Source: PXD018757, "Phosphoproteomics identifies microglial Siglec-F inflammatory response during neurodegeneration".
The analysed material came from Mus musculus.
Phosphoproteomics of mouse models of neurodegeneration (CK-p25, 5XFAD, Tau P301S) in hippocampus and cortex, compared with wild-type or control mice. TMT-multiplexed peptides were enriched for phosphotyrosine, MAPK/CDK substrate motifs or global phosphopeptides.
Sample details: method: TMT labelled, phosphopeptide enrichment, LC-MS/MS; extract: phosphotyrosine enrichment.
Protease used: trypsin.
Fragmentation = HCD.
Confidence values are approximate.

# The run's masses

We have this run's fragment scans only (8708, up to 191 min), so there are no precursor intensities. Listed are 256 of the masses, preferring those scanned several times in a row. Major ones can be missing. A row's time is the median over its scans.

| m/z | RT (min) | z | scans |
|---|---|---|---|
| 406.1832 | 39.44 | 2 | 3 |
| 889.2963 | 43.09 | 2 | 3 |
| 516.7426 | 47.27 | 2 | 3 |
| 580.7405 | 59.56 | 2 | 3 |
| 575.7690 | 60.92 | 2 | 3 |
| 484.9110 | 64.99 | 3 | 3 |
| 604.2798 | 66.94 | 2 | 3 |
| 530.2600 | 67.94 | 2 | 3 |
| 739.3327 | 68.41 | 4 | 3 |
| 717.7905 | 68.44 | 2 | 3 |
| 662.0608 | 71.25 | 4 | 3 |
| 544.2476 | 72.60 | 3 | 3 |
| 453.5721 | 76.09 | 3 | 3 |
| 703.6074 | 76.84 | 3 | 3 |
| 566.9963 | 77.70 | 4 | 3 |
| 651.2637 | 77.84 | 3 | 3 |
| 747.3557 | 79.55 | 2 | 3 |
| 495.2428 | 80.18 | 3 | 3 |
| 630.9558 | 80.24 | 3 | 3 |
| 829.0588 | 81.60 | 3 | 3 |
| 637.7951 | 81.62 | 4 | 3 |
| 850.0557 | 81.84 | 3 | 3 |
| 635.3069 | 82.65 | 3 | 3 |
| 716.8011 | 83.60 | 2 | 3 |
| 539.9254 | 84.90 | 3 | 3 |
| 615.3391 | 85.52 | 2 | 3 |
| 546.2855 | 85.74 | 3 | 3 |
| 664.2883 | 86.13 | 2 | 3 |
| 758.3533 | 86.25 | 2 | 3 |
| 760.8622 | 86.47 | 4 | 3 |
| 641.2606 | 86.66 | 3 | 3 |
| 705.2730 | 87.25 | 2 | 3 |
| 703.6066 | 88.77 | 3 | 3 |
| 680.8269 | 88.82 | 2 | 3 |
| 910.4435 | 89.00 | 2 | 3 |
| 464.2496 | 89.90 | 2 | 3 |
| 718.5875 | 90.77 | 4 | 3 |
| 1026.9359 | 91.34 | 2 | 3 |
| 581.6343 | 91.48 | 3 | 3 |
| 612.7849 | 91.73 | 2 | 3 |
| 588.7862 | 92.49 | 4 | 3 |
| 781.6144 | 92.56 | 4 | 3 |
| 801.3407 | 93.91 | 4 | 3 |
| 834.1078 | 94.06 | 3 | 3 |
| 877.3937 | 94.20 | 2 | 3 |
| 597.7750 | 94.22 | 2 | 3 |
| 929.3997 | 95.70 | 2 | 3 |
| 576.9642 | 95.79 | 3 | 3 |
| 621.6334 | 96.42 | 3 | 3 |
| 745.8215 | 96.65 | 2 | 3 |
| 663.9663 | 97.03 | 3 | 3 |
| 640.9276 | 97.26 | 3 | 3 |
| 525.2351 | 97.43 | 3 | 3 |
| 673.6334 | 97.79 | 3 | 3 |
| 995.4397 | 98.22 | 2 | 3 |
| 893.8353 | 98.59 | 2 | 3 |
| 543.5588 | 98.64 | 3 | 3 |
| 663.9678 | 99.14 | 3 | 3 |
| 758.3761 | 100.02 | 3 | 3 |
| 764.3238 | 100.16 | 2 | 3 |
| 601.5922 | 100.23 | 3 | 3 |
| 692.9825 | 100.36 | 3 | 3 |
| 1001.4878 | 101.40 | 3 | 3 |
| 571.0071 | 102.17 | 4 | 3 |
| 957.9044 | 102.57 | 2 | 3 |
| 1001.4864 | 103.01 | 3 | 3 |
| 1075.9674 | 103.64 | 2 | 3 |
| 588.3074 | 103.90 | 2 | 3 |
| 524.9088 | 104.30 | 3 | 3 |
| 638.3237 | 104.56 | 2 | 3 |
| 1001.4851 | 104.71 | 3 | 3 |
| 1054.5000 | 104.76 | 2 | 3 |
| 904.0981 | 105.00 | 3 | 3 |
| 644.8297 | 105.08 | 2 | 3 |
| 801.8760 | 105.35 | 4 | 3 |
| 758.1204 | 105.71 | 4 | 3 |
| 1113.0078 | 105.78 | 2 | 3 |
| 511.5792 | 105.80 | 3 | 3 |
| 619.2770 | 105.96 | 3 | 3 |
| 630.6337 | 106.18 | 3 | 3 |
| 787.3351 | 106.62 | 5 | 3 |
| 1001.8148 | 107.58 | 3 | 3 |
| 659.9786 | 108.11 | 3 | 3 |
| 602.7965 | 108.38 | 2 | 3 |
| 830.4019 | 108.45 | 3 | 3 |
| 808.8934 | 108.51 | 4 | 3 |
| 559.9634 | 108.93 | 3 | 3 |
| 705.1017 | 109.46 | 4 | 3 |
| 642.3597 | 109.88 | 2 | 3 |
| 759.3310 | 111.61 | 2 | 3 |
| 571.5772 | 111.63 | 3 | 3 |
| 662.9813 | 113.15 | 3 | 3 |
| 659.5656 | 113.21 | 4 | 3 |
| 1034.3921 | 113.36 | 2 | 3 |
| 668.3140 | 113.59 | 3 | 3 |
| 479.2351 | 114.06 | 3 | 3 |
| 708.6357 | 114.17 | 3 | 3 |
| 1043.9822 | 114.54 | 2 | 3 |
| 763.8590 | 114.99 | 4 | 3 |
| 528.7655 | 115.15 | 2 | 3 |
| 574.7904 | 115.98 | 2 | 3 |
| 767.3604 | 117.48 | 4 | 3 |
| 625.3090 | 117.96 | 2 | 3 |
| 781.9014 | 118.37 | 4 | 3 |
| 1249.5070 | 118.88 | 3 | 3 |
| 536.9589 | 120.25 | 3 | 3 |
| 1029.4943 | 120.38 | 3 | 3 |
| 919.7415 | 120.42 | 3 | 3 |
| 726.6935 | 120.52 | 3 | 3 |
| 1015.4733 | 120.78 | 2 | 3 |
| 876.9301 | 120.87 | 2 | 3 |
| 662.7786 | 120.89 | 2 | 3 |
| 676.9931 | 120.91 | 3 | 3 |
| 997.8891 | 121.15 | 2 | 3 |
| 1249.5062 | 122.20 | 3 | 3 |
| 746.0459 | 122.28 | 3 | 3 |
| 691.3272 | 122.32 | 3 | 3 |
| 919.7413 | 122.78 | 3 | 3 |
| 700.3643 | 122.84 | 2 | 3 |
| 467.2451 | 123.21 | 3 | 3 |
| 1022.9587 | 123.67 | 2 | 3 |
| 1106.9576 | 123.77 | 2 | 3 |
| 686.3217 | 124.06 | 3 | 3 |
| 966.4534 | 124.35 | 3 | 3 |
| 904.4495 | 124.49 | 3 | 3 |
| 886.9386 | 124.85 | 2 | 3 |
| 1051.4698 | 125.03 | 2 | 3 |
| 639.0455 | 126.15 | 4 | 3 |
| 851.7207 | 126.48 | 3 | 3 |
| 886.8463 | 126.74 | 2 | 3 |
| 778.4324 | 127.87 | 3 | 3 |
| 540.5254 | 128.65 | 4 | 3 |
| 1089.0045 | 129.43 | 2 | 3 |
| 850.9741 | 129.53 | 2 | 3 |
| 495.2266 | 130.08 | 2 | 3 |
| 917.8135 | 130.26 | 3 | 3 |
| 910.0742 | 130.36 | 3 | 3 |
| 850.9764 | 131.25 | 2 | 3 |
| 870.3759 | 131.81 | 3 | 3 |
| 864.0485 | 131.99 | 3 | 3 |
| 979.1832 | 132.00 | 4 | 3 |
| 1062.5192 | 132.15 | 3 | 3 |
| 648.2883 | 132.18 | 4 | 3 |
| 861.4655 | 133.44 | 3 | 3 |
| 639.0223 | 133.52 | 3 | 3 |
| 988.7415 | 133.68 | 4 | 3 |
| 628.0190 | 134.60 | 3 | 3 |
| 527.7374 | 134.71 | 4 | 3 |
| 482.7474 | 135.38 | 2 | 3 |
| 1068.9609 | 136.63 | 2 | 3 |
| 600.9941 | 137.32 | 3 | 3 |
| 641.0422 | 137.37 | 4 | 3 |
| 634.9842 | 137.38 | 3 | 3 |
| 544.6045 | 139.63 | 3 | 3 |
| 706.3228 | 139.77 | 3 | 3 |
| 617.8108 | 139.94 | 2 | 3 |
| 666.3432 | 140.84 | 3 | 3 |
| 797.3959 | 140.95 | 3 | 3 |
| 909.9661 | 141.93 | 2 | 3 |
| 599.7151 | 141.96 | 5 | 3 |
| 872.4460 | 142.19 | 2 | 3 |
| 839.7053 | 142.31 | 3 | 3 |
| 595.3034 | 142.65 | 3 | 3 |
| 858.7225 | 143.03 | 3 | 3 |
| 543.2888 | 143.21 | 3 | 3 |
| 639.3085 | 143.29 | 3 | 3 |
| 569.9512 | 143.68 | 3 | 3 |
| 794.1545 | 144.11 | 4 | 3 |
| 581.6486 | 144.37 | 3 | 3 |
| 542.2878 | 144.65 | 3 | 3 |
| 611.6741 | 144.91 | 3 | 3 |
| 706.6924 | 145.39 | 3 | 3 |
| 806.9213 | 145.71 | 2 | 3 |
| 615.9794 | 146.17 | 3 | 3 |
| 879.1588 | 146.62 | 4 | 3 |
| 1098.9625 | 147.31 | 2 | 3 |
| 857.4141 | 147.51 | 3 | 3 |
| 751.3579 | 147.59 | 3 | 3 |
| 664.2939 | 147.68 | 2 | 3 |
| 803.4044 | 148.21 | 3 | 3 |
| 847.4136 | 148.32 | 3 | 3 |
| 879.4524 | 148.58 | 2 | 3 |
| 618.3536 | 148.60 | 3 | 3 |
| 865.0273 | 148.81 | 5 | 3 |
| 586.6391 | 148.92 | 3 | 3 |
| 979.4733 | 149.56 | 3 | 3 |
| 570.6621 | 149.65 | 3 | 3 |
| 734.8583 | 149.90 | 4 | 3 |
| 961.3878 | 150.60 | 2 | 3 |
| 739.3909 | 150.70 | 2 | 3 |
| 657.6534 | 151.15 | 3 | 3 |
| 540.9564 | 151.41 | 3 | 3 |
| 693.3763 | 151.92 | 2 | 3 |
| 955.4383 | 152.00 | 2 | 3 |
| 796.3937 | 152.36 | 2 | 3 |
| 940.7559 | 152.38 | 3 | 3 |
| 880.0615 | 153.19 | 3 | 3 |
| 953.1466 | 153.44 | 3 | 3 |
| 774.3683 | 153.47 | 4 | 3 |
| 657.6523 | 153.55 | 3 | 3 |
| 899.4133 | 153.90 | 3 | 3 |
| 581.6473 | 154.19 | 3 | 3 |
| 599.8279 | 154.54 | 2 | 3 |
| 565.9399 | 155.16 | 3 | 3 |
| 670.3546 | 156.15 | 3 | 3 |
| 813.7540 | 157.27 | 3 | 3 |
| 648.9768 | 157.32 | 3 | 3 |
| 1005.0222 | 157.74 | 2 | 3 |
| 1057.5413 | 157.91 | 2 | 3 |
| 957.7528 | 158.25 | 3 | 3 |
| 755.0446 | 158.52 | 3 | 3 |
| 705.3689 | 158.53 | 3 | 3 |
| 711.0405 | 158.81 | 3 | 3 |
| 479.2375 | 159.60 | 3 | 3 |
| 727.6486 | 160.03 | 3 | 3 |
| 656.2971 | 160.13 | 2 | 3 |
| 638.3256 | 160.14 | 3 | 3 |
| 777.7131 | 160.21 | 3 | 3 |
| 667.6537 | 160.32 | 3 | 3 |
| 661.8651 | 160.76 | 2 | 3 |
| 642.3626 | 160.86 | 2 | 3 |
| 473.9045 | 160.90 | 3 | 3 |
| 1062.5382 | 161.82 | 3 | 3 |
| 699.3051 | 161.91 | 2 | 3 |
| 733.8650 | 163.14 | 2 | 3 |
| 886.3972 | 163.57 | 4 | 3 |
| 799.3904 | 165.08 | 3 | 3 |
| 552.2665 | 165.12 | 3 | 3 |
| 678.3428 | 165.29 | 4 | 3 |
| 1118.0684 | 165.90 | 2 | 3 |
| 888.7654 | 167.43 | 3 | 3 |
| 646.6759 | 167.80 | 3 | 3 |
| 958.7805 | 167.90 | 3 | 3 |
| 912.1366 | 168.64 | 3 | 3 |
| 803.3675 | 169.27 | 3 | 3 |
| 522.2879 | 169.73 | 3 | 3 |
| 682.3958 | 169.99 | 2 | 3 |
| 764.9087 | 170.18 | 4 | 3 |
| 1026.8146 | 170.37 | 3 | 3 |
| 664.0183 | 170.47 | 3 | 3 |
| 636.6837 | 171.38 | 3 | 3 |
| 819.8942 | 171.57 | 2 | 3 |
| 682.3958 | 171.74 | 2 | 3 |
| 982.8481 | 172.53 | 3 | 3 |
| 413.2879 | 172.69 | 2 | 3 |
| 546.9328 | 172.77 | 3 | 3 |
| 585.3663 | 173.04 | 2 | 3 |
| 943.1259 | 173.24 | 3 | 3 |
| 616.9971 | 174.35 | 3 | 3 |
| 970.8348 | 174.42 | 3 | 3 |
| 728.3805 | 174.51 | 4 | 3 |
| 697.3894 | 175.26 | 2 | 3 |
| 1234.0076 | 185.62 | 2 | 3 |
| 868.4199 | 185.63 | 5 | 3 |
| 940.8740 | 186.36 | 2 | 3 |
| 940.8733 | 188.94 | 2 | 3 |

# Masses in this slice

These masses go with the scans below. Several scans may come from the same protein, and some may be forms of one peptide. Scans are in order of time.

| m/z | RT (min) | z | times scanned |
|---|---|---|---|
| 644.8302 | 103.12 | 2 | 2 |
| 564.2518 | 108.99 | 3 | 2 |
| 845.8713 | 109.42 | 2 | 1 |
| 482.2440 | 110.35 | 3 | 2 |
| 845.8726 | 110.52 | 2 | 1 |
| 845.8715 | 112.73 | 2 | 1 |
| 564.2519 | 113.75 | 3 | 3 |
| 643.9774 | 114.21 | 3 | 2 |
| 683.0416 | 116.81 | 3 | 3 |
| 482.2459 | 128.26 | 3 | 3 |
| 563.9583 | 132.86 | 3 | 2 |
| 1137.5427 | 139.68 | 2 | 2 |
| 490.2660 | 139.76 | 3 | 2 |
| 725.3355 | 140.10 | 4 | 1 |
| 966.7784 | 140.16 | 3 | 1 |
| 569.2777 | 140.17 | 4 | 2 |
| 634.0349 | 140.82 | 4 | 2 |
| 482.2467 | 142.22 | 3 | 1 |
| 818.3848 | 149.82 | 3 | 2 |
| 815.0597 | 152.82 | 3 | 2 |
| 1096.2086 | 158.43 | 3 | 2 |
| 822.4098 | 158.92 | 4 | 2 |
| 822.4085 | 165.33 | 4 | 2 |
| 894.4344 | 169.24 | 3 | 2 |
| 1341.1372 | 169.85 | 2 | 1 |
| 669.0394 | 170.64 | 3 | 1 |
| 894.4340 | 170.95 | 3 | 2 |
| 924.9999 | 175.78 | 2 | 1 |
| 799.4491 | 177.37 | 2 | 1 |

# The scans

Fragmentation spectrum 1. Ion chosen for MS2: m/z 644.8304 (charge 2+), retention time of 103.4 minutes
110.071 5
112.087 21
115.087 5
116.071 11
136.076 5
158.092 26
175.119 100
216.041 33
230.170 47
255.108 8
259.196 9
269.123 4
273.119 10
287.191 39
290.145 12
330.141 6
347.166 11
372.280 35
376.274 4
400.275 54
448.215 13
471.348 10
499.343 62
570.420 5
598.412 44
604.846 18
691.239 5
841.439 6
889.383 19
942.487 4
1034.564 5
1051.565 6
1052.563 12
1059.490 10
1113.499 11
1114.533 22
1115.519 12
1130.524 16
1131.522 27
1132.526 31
Proposed peptides:
- [TMT6plex]-GIVVY[Phospho]TGDR [0.99]
Ion assignments: 112.09 (Imm-R-NH3), 136.08 (Imm-Y), 158.09 (y(1)-NH3), 175.12 (y(1)), 216.04 (Imm-Y(ph)), 230.17 (whole tag), 259.20 (a(1)), 273.12 (y(2)-NH3), 287.19 (b(1)), 290.15 (y(2)), 330.14 (y(3)-NH3), 347.17 (y(3)), 372.28 (a(2)), 400.28 (b(2)), 448.22 (y(4)), 471.35 (a(3)), 499.34 (b(3)), 570.42 (a(4)), 598.41 (b(4)), 691.24 (y(5)), 841.44 (b(5)), 889.38 (y(7)), 942.49 (b(6)), 1114.53 (b(8))

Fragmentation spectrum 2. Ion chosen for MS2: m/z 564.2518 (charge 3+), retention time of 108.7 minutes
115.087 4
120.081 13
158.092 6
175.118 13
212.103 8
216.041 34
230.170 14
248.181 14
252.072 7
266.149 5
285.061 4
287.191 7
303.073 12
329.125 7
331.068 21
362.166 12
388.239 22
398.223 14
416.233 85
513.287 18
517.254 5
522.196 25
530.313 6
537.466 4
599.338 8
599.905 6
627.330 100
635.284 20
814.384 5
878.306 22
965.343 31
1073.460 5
Proposed peptides:
- [TMT6plex]-GEPRGS[Phospho]TGLANS[Phospho]R [0.60]
- [TMT6plex]-GEPRGS[Phospho]T[Phospho]GLANSR [0.15]
- [TMT6plex]-GEPRGST[Phospho]GLANS[Phospho]R [0.15]
These differ only in where the modification sits.
Ion assignments, taking the likeliest candidate: 158.09 (y(1)-NH3), 175.12 (y(1)), 230.17 (whole tag), 287.19 (b(1)), 388.24 (a(2)), 398.22 (b(2)-H2O), 416.23 (b(2)), 513.29 (b(3)), 965.34 (y(8))

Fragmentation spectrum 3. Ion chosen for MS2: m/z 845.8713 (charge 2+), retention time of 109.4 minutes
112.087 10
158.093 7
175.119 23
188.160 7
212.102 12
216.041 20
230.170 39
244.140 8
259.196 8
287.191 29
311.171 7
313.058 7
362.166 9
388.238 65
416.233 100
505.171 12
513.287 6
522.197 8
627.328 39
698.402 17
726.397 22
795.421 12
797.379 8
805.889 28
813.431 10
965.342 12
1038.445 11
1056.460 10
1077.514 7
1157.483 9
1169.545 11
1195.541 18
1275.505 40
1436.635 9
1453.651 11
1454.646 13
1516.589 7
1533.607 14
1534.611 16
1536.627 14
Proposed peptides:
- [TMT6plex]-GEPRGST[Phospho]GLANS[Phospho]R [0.60]
- [TMT6plex]-GEPRGS[Phospho]TGLANS[Phospho]R [0.30]
These differ only in where the modification sits.
Ion assignments, taking the likeliest candidate: 112.09 (Imm-R-NH3), 158.09 (y(1)-NH3), 175.12 (y(1)), 230.17 (whole tag), 244.14 (y(2)-H3PO4), 259.20 (a(1)), 287.19 (b(1)), 388.24 (a(2)), 416.23 (b(2)), 513.29 (b(3)), 726.40 (b(5)), 795.42 (b(6)-H2O), 813.43 (b(6)), 965.34 (y(8)), 1275.51 (y(11))

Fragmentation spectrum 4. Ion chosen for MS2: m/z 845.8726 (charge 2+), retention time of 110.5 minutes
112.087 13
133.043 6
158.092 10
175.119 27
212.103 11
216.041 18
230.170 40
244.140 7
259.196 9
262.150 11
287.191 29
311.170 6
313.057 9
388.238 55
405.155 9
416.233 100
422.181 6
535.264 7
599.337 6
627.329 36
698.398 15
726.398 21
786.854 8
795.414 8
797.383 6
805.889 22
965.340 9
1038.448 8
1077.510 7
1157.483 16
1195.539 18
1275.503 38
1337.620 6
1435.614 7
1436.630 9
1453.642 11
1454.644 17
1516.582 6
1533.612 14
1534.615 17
Proposed peptides:
- [TMT6plex]-GEPRGS[Phospho]TGLANS[Phospho]R [0.50]
- [TMT6plex]-GEPRGST[Phospho]GLANS[Phospho]R [0.20]
- [TMT6plex]-GEPRGS[Phospho]T[Phospho]GLANSR [0.20]
These differ only in where the modification sits.
Ion assignments, taking the likeliest candidate: 112.09 (Imm-R-NH3), 158.09 (y(1)-NH3), 175.12 (y(1)), 230.17 (whole tag), 244.14 (y(2)-H3PO4), 259.20 (a(1)), 287.19 (b(1)), 388.24 (a(2)), 416.23 (b(2)), 599.34 (y(6)-H3PO4), 726.40 (b(5)), 795.41 (b(6)-H3PO4), 965.34 (y(8)), 1275.50 (y(11))

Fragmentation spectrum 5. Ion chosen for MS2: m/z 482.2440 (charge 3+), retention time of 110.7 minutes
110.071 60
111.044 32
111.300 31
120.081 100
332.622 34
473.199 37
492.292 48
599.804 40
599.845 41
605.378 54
Proposed peptides:
- [TMT6plex]-Y[Phospho]HTEIVFAR [0.90]
Ion assignments: 110.07 (Imm-H), 120.08 (Imm-F), 473.20 (b(1)), 492.29 (y(4)), 605.38 (y(5))

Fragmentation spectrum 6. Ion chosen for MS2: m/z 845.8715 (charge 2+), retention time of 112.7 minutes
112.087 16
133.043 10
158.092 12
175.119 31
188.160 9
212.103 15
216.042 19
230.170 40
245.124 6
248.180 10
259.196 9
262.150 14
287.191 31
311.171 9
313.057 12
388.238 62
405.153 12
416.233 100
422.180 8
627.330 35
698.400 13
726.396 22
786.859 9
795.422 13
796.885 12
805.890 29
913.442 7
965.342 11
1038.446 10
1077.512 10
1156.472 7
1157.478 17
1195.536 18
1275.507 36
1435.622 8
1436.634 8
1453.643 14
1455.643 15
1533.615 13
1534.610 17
Proposed peptides:
- [TMT6plex]-GEPRGS[Phospho]T[Phospho]GLANSR [0.85]
Ion assignments: 112.09 (Imm-R-NH3), 158.09 (y(1)-NH3), 175.12 (y(1)), 230.17 (whole tag), 245.12 (y(2)-NH3), 259.20 (a(1)), 262.15 (y(2)), 287.19 (b(1)), 388.24 (a(2)), 416.23 (b(2)), 726.40 (b(5)), 795.42 (b(6)-H3PO4), 796.89 (precursor-H3PO4++), 965.34 (y(8)), 1275.51 (y(11))

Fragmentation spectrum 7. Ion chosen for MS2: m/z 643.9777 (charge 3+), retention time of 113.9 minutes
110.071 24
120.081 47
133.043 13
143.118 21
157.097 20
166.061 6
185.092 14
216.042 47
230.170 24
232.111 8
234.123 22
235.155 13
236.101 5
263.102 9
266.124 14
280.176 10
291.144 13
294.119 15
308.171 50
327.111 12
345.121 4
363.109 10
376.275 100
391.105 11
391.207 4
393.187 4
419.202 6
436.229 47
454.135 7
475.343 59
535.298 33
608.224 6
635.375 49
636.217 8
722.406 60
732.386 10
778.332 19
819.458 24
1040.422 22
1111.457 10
Proposed peptides: no peptide assigned

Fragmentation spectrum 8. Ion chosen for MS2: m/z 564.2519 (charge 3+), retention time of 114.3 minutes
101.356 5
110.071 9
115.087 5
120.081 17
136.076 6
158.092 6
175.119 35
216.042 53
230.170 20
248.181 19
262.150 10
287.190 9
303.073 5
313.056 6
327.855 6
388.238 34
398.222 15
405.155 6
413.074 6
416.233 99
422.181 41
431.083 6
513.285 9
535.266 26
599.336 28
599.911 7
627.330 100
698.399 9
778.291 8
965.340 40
The same neutral mass as scan 6, in a different charge state, but 2 min later. Recurring here: scan 6's b(1), b(2), y(1), y(2) and y(8).
Proposed peptides:
- [TMT6plex]-GEPRGS[Phospho]T[Phospho]GLANSR [0.55]
- [TMT6plex]-GEPRGS[Phospho]TGLANS[Phospho]R [0.30]
These differ only in where the modification sits.
Ion assignments, taking the likeliest candidate: 158.09 (y(1)-NH3), 175.12 (y(1)), 230.17 (whole tag), 262.15 (y(2)), 287.19 (b(1)), 388.24 (a(2)), 398.22 (b(2)-H2O), 416.23 (b(2)), 513.29 (b(3)), 965.34 (y(8))

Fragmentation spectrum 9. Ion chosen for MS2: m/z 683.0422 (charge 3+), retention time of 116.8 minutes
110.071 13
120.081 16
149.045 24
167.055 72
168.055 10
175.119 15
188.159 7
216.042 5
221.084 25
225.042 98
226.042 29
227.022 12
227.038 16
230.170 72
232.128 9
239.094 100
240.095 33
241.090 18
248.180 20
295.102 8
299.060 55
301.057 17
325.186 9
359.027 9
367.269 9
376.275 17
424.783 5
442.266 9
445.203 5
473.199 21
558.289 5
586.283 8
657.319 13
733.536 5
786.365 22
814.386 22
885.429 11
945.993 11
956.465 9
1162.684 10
Proposed peptides:
- [TMT6plex]-Y[Phospho]LAEVAAGDDK[TMT6plex]K[TMT6plex] [0.99]
Ion assignments: 216.04 (Imm-Y(ph)), 230.17 (whole tag), 367.27 (y(2)++), 376.28 (y(1)), 424.78 (y(3)++), 445.20 (a(1)), 473.20 (b(1)), 558.29 (a(2)), 586.28 (b(2)), 657.32 (b(3)), 733.54 (y(2)), 786.37 (b(4)), 885.43 (b(5)), 956.47 (b(6)), 1162.68 (y(7))

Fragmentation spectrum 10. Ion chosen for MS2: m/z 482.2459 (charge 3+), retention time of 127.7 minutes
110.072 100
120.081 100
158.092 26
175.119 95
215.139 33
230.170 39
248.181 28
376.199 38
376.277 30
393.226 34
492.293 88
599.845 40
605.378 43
Proposed peptides:
- [TMT6plex]-Y[Phospho]HTEIVFAR [0.75]
- [TMT6plex]-YHT[Phospho]EIVFAR [0.25]
These differ only in where the modification sits.
Ion assignments, taking the likeliest candidate: 110.07 (Imm-H), 120.08 (Imm-F), 158.09 (y(1)-NH3), 175.12 (y(1)), 230.17 (whole tag), 376.20 (y(3)-NH3), 393.23 (y(3)), 492.29 (y(4)), 605.38 (y(5))

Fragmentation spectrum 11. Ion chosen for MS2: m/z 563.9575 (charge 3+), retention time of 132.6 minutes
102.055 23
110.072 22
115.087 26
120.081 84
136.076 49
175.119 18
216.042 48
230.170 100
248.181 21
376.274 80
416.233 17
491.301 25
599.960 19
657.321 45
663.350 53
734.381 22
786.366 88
Compared with scan 9, this peptide measures about 357.25 Da lighter. Recurring here: that scan's b(3), b(4) and y(1).
Proposed peptides:
- [TMT6plex]-Y[Phospho]LAEVAAGDDK[TMT6plex] [0.99]
Ion assignments: 102.06 (Imm-E), 136.08 (Imm-Y), 216.04 (Imm-Y(ph)), 230.17 (whole tag), 376.27 (y(1)), 491.30 (y(2)), 657.32 (b(3)), 663.35 (y(4)), 734.38 (y(5)), 786.37 (b(4))

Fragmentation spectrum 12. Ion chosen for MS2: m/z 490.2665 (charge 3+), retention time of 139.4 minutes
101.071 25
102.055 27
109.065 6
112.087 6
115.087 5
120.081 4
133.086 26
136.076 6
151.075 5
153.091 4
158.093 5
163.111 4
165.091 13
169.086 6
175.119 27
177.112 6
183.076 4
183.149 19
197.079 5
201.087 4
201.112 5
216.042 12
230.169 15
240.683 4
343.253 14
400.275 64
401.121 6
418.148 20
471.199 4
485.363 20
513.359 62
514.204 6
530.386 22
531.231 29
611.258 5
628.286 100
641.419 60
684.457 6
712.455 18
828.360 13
Proposed peptides:
- [TMT6plex]-LGIQAEPLY[Phospho]R [0.99]
Ion assignments: 101.07 (Imm-Q), 102.06 (Imm-E), 112.09 (Imm-R-NH3), 136.08 (Imm-Y), 158.09 (y(1)-NH3), 175.12 (y(1)), 183.08 (int AE-H2O), 201.09 (int AE), 216.04 (Imm-Y(ph)), 230.17 (whole tag), 343.25 (b(1)), 400.28 (b(2)), 401.12 (y(2)-NH3), 418.15 (y(2)), 485.36 (a(3)), 513.36 (b(3)), 514.20 (y(3)-NH3), 531.23 (y(3)), 611.26 (y(4)-NH3), 628.29 (y(4)), 641.42 (b(4)), 684.46 (a(5)), 712.46 (b(5)), 828.36 (y(6))

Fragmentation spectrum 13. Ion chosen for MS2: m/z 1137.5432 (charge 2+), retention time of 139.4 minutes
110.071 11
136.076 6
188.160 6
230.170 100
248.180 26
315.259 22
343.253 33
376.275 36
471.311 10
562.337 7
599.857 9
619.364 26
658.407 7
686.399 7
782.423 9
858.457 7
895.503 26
Proposed peptides:
- [TMT6plex]-IQNTGDY[Phospho]YDLYGGEK[TMT6plex] [0.70]
- [TMT6plex]-IQNTGDYY[Phospho]DLYGGEK[TMT6plex] [0.30]
These differ only in where the modification sits.
Ion assignments, taking the likeliest candidate: 136.08 (Imm-Y), 230.17 (whole tag), 315.26 (a(1)), 343.25 (b(1)), 376.28 (y(1)), 471.31 (b(2)), 562.34 (y(3)), 619.36 (y(4)), 658.41 (a(4)), 686.40 (b(4)), 782.42 (y(5)), 858.46 (b(6)), 895.50 (y(6))

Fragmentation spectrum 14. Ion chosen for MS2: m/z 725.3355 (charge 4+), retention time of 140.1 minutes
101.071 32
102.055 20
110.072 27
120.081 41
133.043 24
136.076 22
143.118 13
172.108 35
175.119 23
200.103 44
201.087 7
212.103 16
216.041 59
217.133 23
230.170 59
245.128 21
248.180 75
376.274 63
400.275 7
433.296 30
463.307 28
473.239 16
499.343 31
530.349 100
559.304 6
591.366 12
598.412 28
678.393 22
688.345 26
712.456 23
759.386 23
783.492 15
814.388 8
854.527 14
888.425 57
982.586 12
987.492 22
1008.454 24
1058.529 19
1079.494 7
Proposed peptides:
- [TMT6plex]-NSQEAEVAC[Carbamidomethyl]PFIDSTY[Phospho]SC[Carbamidomethyl]PGK[TMT6plex] [0.70]
- [TMT6plex]-NSQEAEVAC[Carbamidomethyl]PFIDSTYS[Phospho]C[Carbamidomethyl]PGK[TMT6plex] [0.10]
These differ only in where the modification sits.
Ion assignments, taking the likeliest candidate: 101.07 (Imm-Q), 102.06 (Imm-E), 120.08 (Imm-F), 133.04 (Imm-C(cam)), 136.08 (Imm-Y), 216.04 (Imm-Y(ph)), 230.17 (whole tag), 376.27 (y(1)), 433.30 (y(2)), 473.24 (int PFID), 530.35 (y(3)), 559.30 (b(3)), 688.35 (b(4)), 759.39 (b(5)), 888.43 (b(6)), 987.49 (b(7)), 1058.53 (b(8))

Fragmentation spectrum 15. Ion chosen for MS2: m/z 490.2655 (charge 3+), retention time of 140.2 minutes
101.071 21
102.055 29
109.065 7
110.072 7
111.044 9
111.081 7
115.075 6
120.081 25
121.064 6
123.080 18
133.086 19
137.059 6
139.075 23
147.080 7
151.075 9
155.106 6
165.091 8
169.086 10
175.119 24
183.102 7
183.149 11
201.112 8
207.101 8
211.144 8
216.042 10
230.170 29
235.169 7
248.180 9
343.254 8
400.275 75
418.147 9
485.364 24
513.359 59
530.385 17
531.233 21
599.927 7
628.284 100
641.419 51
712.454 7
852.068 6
The same precursor as scan 12. The peaks in common include scan 12's b(2), b(3), b(4), b(5), y(1), y(2), y(3) and y(4).
Proposed peptides:
- [TMT6plex]-LGIQAEPLY[Phospho]R [0.99]
Ion assignments: 101.07 (Imm-Q), 102.06 (Imm-E), 175.12 (y(1)), 183.15 (int PL-CO), 211.14 (int PL), 216.04 (Imm-Y(ph)), 230.17 (whole tag), 343.25 (b(1)), 400.28 (b(2)), 418.15 (y(2)), 485.36 (a(3)), 513.36 (b(3)), 531.23 (y(3)), 628.28 (y(4)), 641.42 (b(4)), 712.45 (b(5))

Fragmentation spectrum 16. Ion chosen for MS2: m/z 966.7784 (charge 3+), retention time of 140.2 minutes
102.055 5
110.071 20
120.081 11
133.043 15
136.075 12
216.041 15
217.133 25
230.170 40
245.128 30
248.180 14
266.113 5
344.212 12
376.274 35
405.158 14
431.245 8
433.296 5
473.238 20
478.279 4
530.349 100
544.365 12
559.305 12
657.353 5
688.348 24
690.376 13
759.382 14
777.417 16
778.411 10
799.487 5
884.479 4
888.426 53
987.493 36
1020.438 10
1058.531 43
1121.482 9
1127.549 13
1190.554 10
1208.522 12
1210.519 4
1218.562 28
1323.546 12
Proposed peptides:
- [TMT6plex]-NSQEAEVAC[Carbamidomethyl]PFIDSTY[Phospho]SC[Carbamidomethyl]PGK[TMT6plex] [0.99]
Ion assignments: 102.06 (Imm-E), 120.08 (Imm-F), 133.04 (Imm-C(cam)), 136.08 (Imm-Y), 216.04 (Imm-Y(ph)), 217.13 (int PF-CO), 230.17 (whole tag), 245.13 (int PF), 344.21 (b(1)), 376.27 (y(1)), 405.16 (int C[Carbamidomethyl]PF), 431.25 (b(2)), 433.30 (y(2)), 473.24 (int PFID), 530.35 (y(3)), 559.31 (b(3)), 688.35 (b(4)), 690.38 (y(4)), 759.38 (b(5)), 777.42 (y(5)), 888.43 (b(6)), 987.49 (b(7)), 1020.44 (y(6)), 1058.53 (b(8)), 1121.48 (y(7)), 1208.52 (y(8)), 1218.56 (b(9)), 1323.55 (y(9))

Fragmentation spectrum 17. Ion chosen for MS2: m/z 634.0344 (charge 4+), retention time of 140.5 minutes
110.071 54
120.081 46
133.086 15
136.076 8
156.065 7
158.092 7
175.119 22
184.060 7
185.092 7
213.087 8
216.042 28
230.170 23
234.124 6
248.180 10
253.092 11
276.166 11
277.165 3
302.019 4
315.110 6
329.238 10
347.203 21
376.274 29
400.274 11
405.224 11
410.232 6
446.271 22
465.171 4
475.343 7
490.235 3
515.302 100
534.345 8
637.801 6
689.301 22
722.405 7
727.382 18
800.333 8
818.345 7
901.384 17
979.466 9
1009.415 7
Proposed peptides:
- [TMT6plex]-VADPDHDHTGFLT[Phospho]EY[Phospho]VATR [0.98]
Ion assignments: 110.07 (Imm-H), 120.08 (Imm-F), 136.08 (Imm-Y), 158.09 (y(1)-NH3), 175.12 (y(1)), 185.09 (int DP-CO), 213.09 (int DP), 216.04 (Imm-Y(ph)), 230.17 (whole tag), 253.09 (int DH), 276.17 (y(2)), 329.24 (b(1)), 347.20 (y(3)), 400.27 (b(2)), 446.27 (y(4)), 465.17 (int DPDH), 490.24 (b(7)++), 515.30 (b(3)), 637.80 (b(10)++), 689.30 (y(5)), 727.38 (b(5)), 800.33 (y(6)-H2O), 818.35 (y(6)), 901.38 (y(7)-H3PO4), 979.47 (b(7))

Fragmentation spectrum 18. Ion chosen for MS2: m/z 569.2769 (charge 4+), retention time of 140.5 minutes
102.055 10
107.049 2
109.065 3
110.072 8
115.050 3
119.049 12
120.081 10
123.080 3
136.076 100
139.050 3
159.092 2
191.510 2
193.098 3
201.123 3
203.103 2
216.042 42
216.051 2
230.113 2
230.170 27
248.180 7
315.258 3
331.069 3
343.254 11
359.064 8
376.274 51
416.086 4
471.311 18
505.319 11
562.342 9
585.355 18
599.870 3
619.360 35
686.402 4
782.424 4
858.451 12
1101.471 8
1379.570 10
Proposed peptides:
- [TMT6plex]-IQNTGDY[Phospho]YDLYGGEK[TMT6plex] [0.85]
- [TMT6plex]-IQNTGDYY[Phospho]DLYGGEK[TMT6plex] [0.15]
These differ only in where the modification sits.
Ion assignments, taking the likeliest candidate: 102.06 (Imm-E), 115.05 (int GG), 136.08 (Imm-Y), 216.04 (Imm-Y(ph)), 230.17 (whole tag), 315.26 (a(1)), 331.07 (int DY[Phospho]-CO), 343.25 (b(1)), 359.06 (int DY[Phospho]), 376.27 (y(1)), 416.09 (int GDY[Phospho]), 471.31 (b(2)), 505.32 (y(2)), 562.34 (y(3)), 585.36 (b(3)), 619.36 (y(4)), 686.40 (b(4)), 782.42 (y(5)), 858.45 (b(6)), 1101.47 (b(7)), 1379.57 (b(9))

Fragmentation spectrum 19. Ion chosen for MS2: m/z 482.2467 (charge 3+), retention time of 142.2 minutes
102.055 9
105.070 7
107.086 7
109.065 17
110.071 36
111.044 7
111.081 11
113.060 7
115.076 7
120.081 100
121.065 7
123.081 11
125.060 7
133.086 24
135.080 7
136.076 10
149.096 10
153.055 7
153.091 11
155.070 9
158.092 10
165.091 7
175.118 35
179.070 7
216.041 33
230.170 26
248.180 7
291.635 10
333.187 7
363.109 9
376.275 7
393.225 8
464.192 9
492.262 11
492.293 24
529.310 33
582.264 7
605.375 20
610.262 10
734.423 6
Proposed peptides:
- [TMT6plex]-Y[Phospho]HTEIVFAR [0.98]
Ion assignments: 102.06 (Imm-E), 110.07 (Imm-H), 120.08 (Imm-F), 136.08 (Imm-Y), 158.09 (y(1)-NH3), 175.12 (y(1)), 216.04 (Imm-Y(ph)), 230.17 (whole tag), 393.23 (y(3)), 492.29 (y(4)), 582.26 (a(2)), 605.38 (y(5)), 610.26 (b(2)), 734.42 (y(6))

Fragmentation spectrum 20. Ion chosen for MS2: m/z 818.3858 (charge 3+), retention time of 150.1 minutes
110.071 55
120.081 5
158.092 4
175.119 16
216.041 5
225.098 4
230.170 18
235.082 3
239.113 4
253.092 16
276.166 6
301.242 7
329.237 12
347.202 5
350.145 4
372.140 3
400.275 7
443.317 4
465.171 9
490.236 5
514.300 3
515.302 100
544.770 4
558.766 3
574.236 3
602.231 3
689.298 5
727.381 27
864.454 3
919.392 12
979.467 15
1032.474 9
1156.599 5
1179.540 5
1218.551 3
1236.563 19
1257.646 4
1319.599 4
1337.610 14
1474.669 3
Relative to scan 17, this peptide measures about 79.97 Da lighter. The peaks in common include scan 17's b(3), b(5), b(7), b(7)++, y(1), y(2), y(3) and y(5).
Proposed peptides:
- [TMT6plex]-VADPDHDHTGFLTEY[Phospho]VATR [0.99]
Ion assignments: 110.07 (Imm-H), 120.08 (Imm-F), 158.09 (y(1)-NH3), 175.12 (y(1)), 216.04 (Imm-Y(ph)), 225.10 (int DH-CO), 230.17 (whole tag), 239.11 (int HT), 253.09 (int DH), 276.17 (y(2)), 301.24 (a(1)), 329.24 (b(1)), 347.20 (y(3)), 350.15 (int PDH), 400.28 (b(2)), 465.17 (int DPDH), 490.24 (b(7)++), 515.30 (b(3)), 558.77 (b(8)++), 602.23 (int PDHDH), 689.30 (y(5)), 727.38 (b(5)), 919.39 (y(7)), 979.47 (b(7)), 1032.47 (y(8)), 1179.54 (y(9)), 1218.55 (y(10)-H2O), 1236.56 (y(10)), 1319.60 (y(11)-H2O), 1337.61 (y(11)), 1474.67 (y(12))

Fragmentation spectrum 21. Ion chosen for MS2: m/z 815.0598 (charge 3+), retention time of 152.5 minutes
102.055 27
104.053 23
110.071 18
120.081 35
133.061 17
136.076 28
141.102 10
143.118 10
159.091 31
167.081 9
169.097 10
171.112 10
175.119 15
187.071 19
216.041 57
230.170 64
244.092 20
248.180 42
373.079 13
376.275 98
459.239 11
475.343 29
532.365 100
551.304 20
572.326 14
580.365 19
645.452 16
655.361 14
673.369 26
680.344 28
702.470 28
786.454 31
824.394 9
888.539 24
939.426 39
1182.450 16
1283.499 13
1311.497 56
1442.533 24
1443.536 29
Proposed peptides:
- [TMT6plex]-TGYESGDY[Phospho]EMLGEGLGVK[TMT6plex] [0.99]
Ion assignments: 102.06 (Imm-E), 104.05 (Imm-M), 136.08 (Imm-Y), 143.12 (int LG-CO), 171.11 (int LG), 187.07 (int GE), 216.04 (Imm-Y(ph)), 230.17 (whole tag), 244.09 (int GEG), 373.08 (int Y[Phospho]E), 376.28 (y(1)), 475.34 (y(2)), 532.37 (y(3)), 551.30 (b(3)), 645.45 (y(4)), 680.34 (b(4)), 702.47 (y(5)), 824.39 (b(6)), 888.54 (y(7)), 939.43 (b(7)), 1182.45 (b(8)), 1283.50 (a(9)), 1311.50 (b(9)), 1442.53 (b(10)), 1443.54 (b(10) 13C)

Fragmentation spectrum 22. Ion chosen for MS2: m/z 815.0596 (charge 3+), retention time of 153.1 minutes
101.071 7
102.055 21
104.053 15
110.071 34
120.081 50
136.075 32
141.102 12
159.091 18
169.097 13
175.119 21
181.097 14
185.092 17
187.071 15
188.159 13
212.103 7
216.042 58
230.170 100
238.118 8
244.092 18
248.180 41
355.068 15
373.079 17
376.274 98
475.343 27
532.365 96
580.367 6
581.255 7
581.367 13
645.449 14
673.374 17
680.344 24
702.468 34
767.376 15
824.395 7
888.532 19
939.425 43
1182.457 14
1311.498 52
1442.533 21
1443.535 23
Same precursor as scan 21. Shared peaks include scan 21's b(9), b(10), y(1), y(2), y(3), y(4), y(5) and y(7).
Proposed peptides:
- [TMT6plex]-TGYESGDY[Phospho]EMLGEGLGVK[TMT6plex] [0.99]
Ion assignments: 102.06 (Imm-E), 104.05 (Imm-M), 136.08 (Imm-Y), 187.07 (int GE), 216.04 (Imm-Y(ph)), 230.17 (whole tag), 244.09 (int GEG), 355.07 (int Y[Phospho]E-H2O), 373.08 (int Y[Phospho]E), 376.27 (y(1)), 475.34 (y(2)), 532.37 (y(3)), 645.45 (y(4)), 680.34 (b(4)), 702.47 (y(5)), 767.38 (b(5)), 824.40 (b(6)), 888.53 (y(7)), 939.43 (b(7)), 1182.46 (b(8)), 1311.50 (b(9)), 1442.53 (b(10)), 1443.54 (b(10) 13C)

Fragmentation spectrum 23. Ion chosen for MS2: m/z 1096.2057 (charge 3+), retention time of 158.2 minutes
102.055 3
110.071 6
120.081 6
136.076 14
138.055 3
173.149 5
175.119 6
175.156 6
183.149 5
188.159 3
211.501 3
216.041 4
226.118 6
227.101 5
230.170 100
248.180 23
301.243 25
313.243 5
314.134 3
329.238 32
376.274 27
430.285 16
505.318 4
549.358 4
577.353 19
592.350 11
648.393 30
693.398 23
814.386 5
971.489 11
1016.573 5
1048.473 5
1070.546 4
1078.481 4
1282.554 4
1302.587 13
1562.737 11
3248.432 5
Proposed peptides:
- [TMT6plex]-VTFAPTY[Phospho]K[TMT6plex]YDLFSEDYDTSEK[TMT6plex] [0.50]
- [TMT6plex]-VTFAPTYK[TMT6plex]Y[Phospho]DLFSEDYDTSEK[TMT6plex] [0.40]
These differ only in where the modification sits.
Ion assignments, taking the likeliest candidate: 102.06 (Imm-E), 120.08 (Imm-F), 136.08 (Imm-Y), 216.04 (Imm-Y(ph)), 230.17 (whole tag), 301.24 (a(1)), 329.24 (b(1)), 376.27 (y(1)), 430.29 (b(2)), 505.32 (y(2)), 549.36 (a(3)), 577.35 (b(3)), 592.35 (y(3)), 648.39 (b(4)), 693.40 (y(4)), 971.49 (y(6)), 1302.59 (y(9)), 1562.74 (y(11))

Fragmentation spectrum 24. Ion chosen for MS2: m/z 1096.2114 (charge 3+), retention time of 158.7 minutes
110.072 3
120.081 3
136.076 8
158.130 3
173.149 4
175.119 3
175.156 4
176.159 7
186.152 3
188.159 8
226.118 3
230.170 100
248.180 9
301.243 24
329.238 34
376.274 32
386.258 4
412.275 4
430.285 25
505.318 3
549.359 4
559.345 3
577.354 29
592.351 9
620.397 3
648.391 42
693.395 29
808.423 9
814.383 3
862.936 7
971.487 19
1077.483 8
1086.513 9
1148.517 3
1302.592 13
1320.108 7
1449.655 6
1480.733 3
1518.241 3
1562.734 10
Proposed peptides:
- [TMT6plex]-VTFAPTY[Phospho]K[TMT6plex]YDLFSEDYDTSEK[TMT6plex] [0.65]
- [TMT6plex]-VTFAPTYK[TMT6plex]Y[Phospho]DLFSEDYDTSEK[TMT6plex] [0.30]
These differ only in where the modification sits.
Ion assignments, taking the likeliest candidate: 120.08 (Imm-F), 136.08 (Imm-Y), 230.17 (whole tag), 301.24 (a(1)), 329.24 (b(1)), 376.27 (y(1)), 412.28 (b(2)-H2O), 430.29 (b(2)), 505.32 (y(2)), 549.36 (a(3)), 559.35 (b(3)-H2O), 577.35 (b(3)), 592.35 (y(3)), 620.40 (a(4)), 648.39 (b(4)), 693.40 (y(4)), 808.42 (y(5)), 862.94 (b(10)++), 971.49 (y(6)), 1077.48 (int PTY[Phospho]K[TMT6plex]YD), 1086.51 (y(7)), 1302.59 (y(9)), 1320.11 (y(17)++), 1449.66 (y(10)), 1562.73 (y(11))

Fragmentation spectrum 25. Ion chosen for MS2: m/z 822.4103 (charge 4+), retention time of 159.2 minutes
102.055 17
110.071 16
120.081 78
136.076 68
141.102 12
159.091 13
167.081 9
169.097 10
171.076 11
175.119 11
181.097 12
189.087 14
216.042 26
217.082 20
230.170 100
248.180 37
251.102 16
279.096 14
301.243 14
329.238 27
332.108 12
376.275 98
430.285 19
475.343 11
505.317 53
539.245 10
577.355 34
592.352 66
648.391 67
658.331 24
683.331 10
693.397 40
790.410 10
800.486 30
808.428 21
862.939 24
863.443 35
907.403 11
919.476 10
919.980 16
Proposed peptides:
- [TMT6plex]-VTFAPTY[Phospho]K[TMT6plex]YDLFSEDYDTSEK[TMT6plex] [0.55]
- [TMT6plex]-VTFAPTYK[TMT6plex]Y[Phospho]DLFSEDYDTSEK[TMT6plex] [0.35]
- [TMT6plex]-VTFAPT[Phospho]YK[TMT6plex]YDLFSEDYDTSEK[TMT6plex] [0.05]
These differ only in where the modification sits.
Ion assignments, taking the likeliest candidate: 102.06 (Imm-E), 120.08 (Imm-F), 136.08 (Imm-Y), 141.10 (int AP-CO), 169.10 (int AP), 171.08 (int TS-H2O), 189.09 (int TS), 216.04 (Imm-Y(ph)), 217.08 (int SE), 230.17 (whole tag), 251.10 (int YD-CO), 279.10 (int YD), 301.24 (a(1)), 329.24 (b(1)), 332.11 (int SED), 376.28 (y(1)), 430.29 (b(2)), 505.32 (y(2)), 577.36 (b(3)), 592.35 (y(3)), 648.39 (b(4)), 693.40 (y(4)), 790.41 (y(5)-H2O), 808.43 (y(5)), 862.94 (b(10)++), 863.44 (b(10)++ 13C), 919.48 (b(11)++), 919.98 (b(11)++ 13C)

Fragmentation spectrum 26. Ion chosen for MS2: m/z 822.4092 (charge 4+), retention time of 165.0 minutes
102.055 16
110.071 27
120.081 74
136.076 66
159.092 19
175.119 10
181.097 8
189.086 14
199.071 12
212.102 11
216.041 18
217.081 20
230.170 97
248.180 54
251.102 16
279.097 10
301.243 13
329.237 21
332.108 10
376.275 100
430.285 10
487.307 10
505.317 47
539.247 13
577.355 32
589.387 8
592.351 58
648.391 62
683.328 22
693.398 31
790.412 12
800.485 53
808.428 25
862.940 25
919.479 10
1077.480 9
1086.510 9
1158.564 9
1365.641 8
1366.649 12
Proposed peptides:
- [TMT6plex]-VTFAPTY[Phospho]K[TMT6plex]YDLFSEDYDTSEK[TMT6plex] [0.55]
- [TMT6plex]-VTFAPTYK[TMT6plex]Y[Phospho]DLFSEDYDTSEK[TMT6plex] [0.35]
- [TMT6plex]-VTFAPT[Phospho]YK[TMT6plex]YDLFSEDYDTSEK[TMT6plex] [0.05]
These differ only in where the modification sits.
Ion assignments, taking the likeliest candidate: 102.06 (Imm-E), 120.08 (Imm-F), 136.08 (Imm-Y), 189.09 (int TS), 199.07 (int SE-H2O), 216.04 (Imm-Y(ph)), 217.08 (int SE), 230.17 (whole tag), 251.10 (int YD-CO), 279.10 (int YD), 301.24 (a(1)), 329.24 (b(1)), 332.11 (int SED), 376.28 (y(1)), 430.29 (b(2)), 487.31 (y(2)-H2O), 505.32 (y(2)), 539.25 (int YDLF), 577.36 (b(3)), 592.35 (y(3)), 648.39 (b(4)), 693.40 (y(4)), 790.41 (y(5)-H2O), 808.43 (y(5)), 862.94 (b(10)++), 919.48 (b(11)++), 1077.48 (int PTY[Phospho]K[TMT6plex]YD), 1086.51 (y(7)), 1158.56 (b(15)++)

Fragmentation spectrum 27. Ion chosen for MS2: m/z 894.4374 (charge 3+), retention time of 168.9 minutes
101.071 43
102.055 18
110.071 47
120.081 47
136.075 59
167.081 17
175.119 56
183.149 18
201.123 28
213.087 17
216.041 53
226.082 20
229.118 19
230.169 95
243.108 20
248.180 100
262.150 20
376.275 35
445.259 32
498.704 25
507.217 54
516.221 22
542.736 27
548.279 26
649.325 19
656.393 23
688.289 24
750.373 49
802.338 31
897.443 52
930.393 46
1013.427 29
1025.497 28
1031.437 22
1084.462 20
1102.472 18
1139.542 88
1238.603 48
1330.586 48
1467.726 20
Proposed peptides:
- [TMT6plex]-NTY[Phospho]NQTALDIVNQFTTSQASR [0.99]
Ion assignments: 101.07 (Imm-Q), 120.08 (Imm-F), 136.08 (Imm-Y), 175.12 (y(1)), 201.12 (int LD-CO), 216.04 (Imm-Y(ph)), 229.12 (int LD), 230.17 (whole tag), 243.11 (int NQ), 262.15 (y(2)), 445.26 (b(2)), 548.28 (y(5)), 649.33 (y(6)), 688.29 (b(3)), 750.37 (y(7)), 802.34 (b(4)), 897.44 (y(8)), 930.39 (b(5)), 1013.43 (b(6)-H2O), 1025.50 (y(9)), 1031.44 (b(6)), 1084.46 (b(7)-H2O), 1102.47 (b(7)), 1139.54 (y(10)), 1238.60 (y(11)), 1330.59 (b(9))

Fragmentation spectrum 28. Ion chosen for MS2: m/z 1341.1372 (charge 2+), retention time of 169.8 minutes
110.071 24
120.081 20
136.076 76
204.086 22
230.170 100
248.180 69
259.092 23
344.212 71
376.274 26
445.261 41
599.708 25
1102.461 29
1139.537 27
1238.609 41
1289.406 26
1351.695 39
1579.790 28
The same neutral mass as scan 27, at another charge. The peaks in common include that scan's b(2), b(7), y(10) and y(11).
Proposed peptides:
- [TMT6plex]-NTY[Phospho]NQTALDIVNQFTTSQASR [0.60]
- [TMT6plex]-NTYNQT[Phospho]ALDIVNQFTTSQASR [0.25]
These differ only in where the modification sits.
Ion assignments, taking the likeliest candidate: 120.08 (Imm-F), 136.08 (Imm-Y), 230.17 (whole tag), 344.21 (b(1)), 445.26 (b(2)), 1102.46 (b(7)), 1139.54 (y(10)), 1238.61 (y(11)), 1351.70 (y(12)), 1579.79 (y(14))

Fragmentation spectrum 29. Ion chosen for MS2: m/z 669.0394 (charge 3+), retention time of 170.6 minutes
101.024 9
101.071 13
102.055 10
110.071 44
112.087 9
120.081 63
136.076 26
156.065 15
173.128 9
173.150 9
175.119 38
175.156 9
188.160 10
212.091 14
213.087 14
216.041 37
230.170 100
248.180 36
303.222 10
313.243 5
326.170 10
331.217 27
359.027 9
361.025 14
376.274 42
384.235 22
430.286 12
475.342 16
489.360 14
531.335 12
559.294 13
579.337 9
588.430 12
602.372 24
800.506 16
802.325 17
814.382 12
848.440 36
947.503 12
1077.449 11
Proposed peptides:
- [TMT6plex]-TVTAMDVVY[Phospho]ALK[TMT6plex]R [0.99]
Ion assignments: 112.09 (Imm-R-NH3), 136.08 (Imm-Y), 175.12 (y(1)), 216.04 (Imm-Y(ph)), 230.17 (whole tag), 303.22 (a(1)), 331.22 (b(1)), 430.29 (b(2)), 531.34 (b(3)), 579.34 (y(7)++), 602.37 (b(4)), 848.44 (b(6)), 947.50 (b(7))

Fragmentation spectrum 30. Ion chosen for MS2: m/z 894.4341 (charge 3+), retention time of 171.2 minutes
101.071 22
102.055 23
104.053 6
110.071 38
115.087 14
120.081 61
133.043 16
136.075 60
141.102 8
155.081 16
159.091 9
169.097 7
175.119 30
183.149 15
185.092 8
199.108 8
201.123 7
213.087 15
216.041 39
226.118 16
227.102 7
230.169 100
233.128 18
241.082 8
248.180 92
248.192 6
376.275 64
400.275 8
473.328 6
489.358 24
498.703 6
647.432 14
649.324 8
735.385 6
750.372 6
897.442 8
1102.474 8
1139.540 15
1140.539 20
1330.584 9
Same precursor as scan 27, but 2 min later. Shared peaks include that scan's b(7), b(9), y(1), y(6), y(7), y(8) and y(10).
Proposed peptides:
- [TMT6plex]-NTY[Phospho]NQTALDIVNQFTTSQASR [0.90]
Ion assignments: 101.07 (Imm-Q), 120.08 (Imm-F), 136.08 (Imm-Y), 175.12 (y(1)), 216.04 (Imm-Y(ph)), 230.17 (whole tag), 649.32 (y(6)), 750.37 (y(7)), 897.44 (y(8)), 1102.47 (b(7)), 1139.54 (y(10)), 1140.54 (y(10) 13C), 1330.58 (b(9))

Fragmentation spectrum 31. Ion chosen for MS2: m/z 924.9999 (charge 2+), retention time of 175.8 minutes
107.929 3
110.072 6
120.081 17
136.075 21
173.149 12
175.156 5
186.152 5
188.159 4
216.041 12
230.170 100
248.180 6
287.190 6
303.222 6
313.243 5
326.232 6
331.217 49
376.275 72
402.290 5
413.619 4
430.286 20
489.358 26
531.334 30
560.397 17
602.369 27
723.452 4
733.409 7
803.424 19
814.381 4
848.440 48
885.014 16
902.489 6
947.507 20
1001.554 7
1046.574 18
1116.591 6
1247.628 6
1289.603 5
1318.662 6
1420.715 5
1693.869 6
Compared with scan 29, the neutral mass is about 156.11 Da lighter. Shared peaks include scan 29's b(1), b(2), b(3), b(4), b(6) and b(7).
Proposed peptides:
- [TMT6plex]-TVTAMDVVY[Phospho]ALK[TMT6plex] [0.99]
Ion assignments: 136.08 (Imm-Y), 216.04 (Imm-Y(ph)), 230.17 (whole tag), 303.22 (a(1)), 331.22 (b(1)), 376.28 (y(1)), 402.29 (a(2)), 430.29 (b(2)), 489.36 (y(2)), 531.33 (b(3)), 560.40 (y(3)), 602.37 (b(4)), 733.41 (b(5)), 803.42 (y(4)), 848.44 (b(6)), 902.49 (y(5)), 947.51 (b(7)), 1001.55 (y(6)), 1046.57 (b(8)), 1116.59 (y(7)), 1247.63 (y(8)), 1289.60 (b(9)), 1318.66 (y(9))

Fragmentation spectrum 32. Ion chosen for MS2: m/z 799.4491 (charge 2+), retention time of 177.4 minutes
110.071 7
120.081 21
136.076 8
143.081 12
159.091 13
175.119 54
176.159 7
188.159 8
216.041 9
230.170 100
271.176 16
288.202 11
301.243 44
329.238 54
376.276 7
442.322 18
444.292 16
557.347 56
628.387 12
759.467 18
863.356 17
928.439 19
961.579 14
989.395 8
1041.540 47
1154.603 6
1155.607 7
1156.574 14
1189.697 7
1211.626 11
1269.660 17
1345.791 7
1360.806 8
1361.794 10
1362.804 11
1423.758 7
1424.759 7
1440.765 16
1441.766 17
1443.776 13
Proposed peptides:
- [TMT6plex]-VLDAY[Phospho]GLLGVLR [0.99]
Ion assignments: 136.08 (Imm-Y), 175.12 (y(1)), 216.04 (Imm-Y(ph)), 230.17 (whole tag), 271.18 (y(2)-NH3), 288.20 (y(2)), 301.24 (a(1)), 329.24 (b(1)), 442.32 (b(2)), 444.29 (y(4)), 557.35 (b(3)), 628.39 (b(4)), 928.44 (b(6)), 1154.60 (b(8)), 1155.61 (b(8) 13C), 1156.57 (y(10)), 1211.63 (b(9)), 1269.66 (y(11))

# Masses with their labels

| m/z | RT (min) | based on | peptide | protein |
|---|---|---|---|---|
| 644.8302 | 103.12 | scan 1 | [TMT6plex]-GIVVY[Phospho]TGDR | Atp1a1 |
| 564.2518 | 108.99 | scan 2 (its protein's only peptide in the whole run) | [TMT6plex]-GEPRGS[Phospho]TGLANS[Phospho]R (site uncertain) | Nbr1 (rests on one peptide) |
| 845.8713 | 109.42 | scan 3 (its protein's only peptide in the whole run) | [TMT6plex]-GEPRGST[Phospho]GLANS[Phospho]R (site uncertain) | Nbr1 (rests on one peptide) |
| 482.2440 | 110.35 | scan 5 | [TMT6plex]-Y[Phospho]HTEIVFAR | Atp1a1 |
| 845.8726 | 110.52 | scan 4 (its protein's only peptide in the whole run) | [TMT6plex]-GEPRGS[Phospho]TGLANS[Phospho]R (site uncertain) | Nbr1 (rests on one peptide) |
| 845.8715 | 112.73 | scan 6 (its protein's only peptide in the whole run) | [TMT6plex]-GEPRGS[Phospho]T[Phospho]GLANSR | Nbr1 (rests on one peptide) |
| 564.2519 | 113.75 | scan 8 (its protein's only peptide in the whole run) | [TMT6plex]-GEPRGS[Phospho]T[Phospho]GLANSR (site uncertain) | Nbr1 (rests on one peptide) |
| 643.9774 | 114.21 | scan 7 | no label | - |
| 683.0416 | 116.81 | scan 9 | [TMT6plex]-Y[Phospho]LAEVAAGDDK[TMT6plex]K[TMT6plex] | Ywhaz |
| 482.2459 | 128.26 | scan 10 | [TMT6plex]-Y[Phospho]HTEIVFAR (site uncertain) | Atp1a1 |
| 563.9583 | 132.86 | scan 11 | [TMT6plex]-Y[Phospho]LAEVAAGDDK[TMT6plex] | Ywhaz |
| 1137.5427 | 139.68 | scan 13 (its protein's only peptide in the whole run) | [TMT6plex]-IQNTGDY[Phospho]YDLYGGEK[TMT6plex] (site uncertain) | Ptpn11 (rests on one peptide) |
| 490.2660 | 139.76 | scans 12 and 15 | [TMT6plex]-LGIQAEPLY[Phospho]R | Map1a |
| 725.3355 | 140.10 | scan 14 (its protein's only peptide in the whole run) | [TMT6plex]-NSQEAEVAC[Carbamidomethyl]PFIDSTY[Phospho]SC[Carbamidomethyl]PGK[TMT6plex] (uncertain) | Rbck1, if the peptide is right (rests on one peptide) |
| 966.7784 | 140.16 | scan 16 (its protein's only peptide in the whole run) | [TMT6plex]-NSQEAEVAC[Carbamidomethyl]PFIDSTY[Phospho]SC[Carbamidomethyl]PGK[TMT6plex] | Rbck1 (rests on one peptide) |
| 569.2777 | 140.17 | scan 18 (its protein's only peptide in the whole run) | [TMT6plex]-IQNTGDY[Phospho]YDLYGGEK[TMT6plex] (site uncertain) | Ptpn11 (rests on one peptide) |
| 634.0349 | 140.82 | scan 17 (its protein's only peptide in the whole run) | [TMT6plex]-VADPDHDHTGFLT[Phospho]EY[Phospho]VATR | Mapk1 (rests on one peptide) |
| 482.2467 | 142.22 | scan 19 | [TMT6plex]-Y[Phospho]HTEIVFAR | Atp1a1 |
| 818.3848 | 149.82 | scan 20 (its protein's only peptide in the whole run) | [TMT6plex]-VADPDHDHTGFLTEY[Phospho]VATR | Mapk1 (rests on one peptide) |
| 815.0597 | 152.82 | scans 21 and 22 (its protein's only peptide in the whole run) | [TMT6plex]-TGYESGDY[Phospho]EMLGEGLGVK[TMT6plex] | Dctn2 (rests on one peptide) |
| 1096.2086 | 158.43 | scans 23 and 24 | [TMT6plex]-VTFAPTY[Phospho]K[TMT6plex]YDLFSEDYDTSEK[TMT6plex] (site uncertain) | Synj1 |
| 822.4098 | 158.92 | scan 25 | [TMT6plex]-VTFAPTY[Phospho]K[TMT6plex]YDLFSEDYDTSEK[TMT6plex] (site uncertain) | Synj1 |
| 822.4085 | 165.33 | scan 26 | [TMT6plex]-VTFAPTY[Phospho]K[TMT6plex]YDLFSEDYDTSEK[TMT6plex] (site uncertain) | Synj1 |
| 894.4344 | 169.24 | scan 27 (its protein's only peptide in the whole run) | [TMT6plex]-NTY[Phospho]NQTALDIVNQFTTSQASR | Caskin2 (rests on one peptide) |
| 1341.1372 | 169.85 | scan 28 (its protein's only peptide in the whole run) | [TMT6plex]-NTY[Phospho]NQTALDIVNQFTTSQASR (site uncertain) | Caskin2 (rests on one peptide) |
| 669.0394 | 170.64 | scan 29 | [TMT6plex]-TVTAMDVVY[Phospho]ALK[TMT6plex]R | H4c1 |
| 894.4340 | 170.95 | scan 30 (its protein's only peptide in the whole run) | [TMT6plex]-NTY[Phospho]NQTALDIVNQFTTSQASR | Caskin2 (rests on one peptide) |
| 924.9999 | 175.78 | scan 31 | [TMT6plex]-TVTAMDVVY[Phospho]ALK[TMT6plex] | H4c1 |
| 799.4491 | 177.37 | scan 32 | [TMT6plex]-VLDAY[Phospho]GLLGVLR | Synj1 |

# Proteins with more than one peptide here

- Scans 1, 5, 10 and 19: 2 peptides of Sodium/potassium-transporting ATPase subunit alpha-1 (Atp1a1, Q8VDN2). These scans cover residues 256-264 and 684-692 of its 1023 residues.
- Scans 9 and 11: 2 peptides of 14-3-3 protein zeta/delta (Ywhaz, P63101). These scans cover residues 128-139 of its 245 residues.
- Scans 23, 24, 25, 26 and 32: 2 peptides of Synaptojanin-1 (Synj1, Q8CHC4). These scans cover residues 56-67 and 778-798 of its 1574 residues.
- Scans 29 and 31: 2 peptides of Histone H4 (H4c1, P62806). These scans cover residues 81-93 of its 103 residues.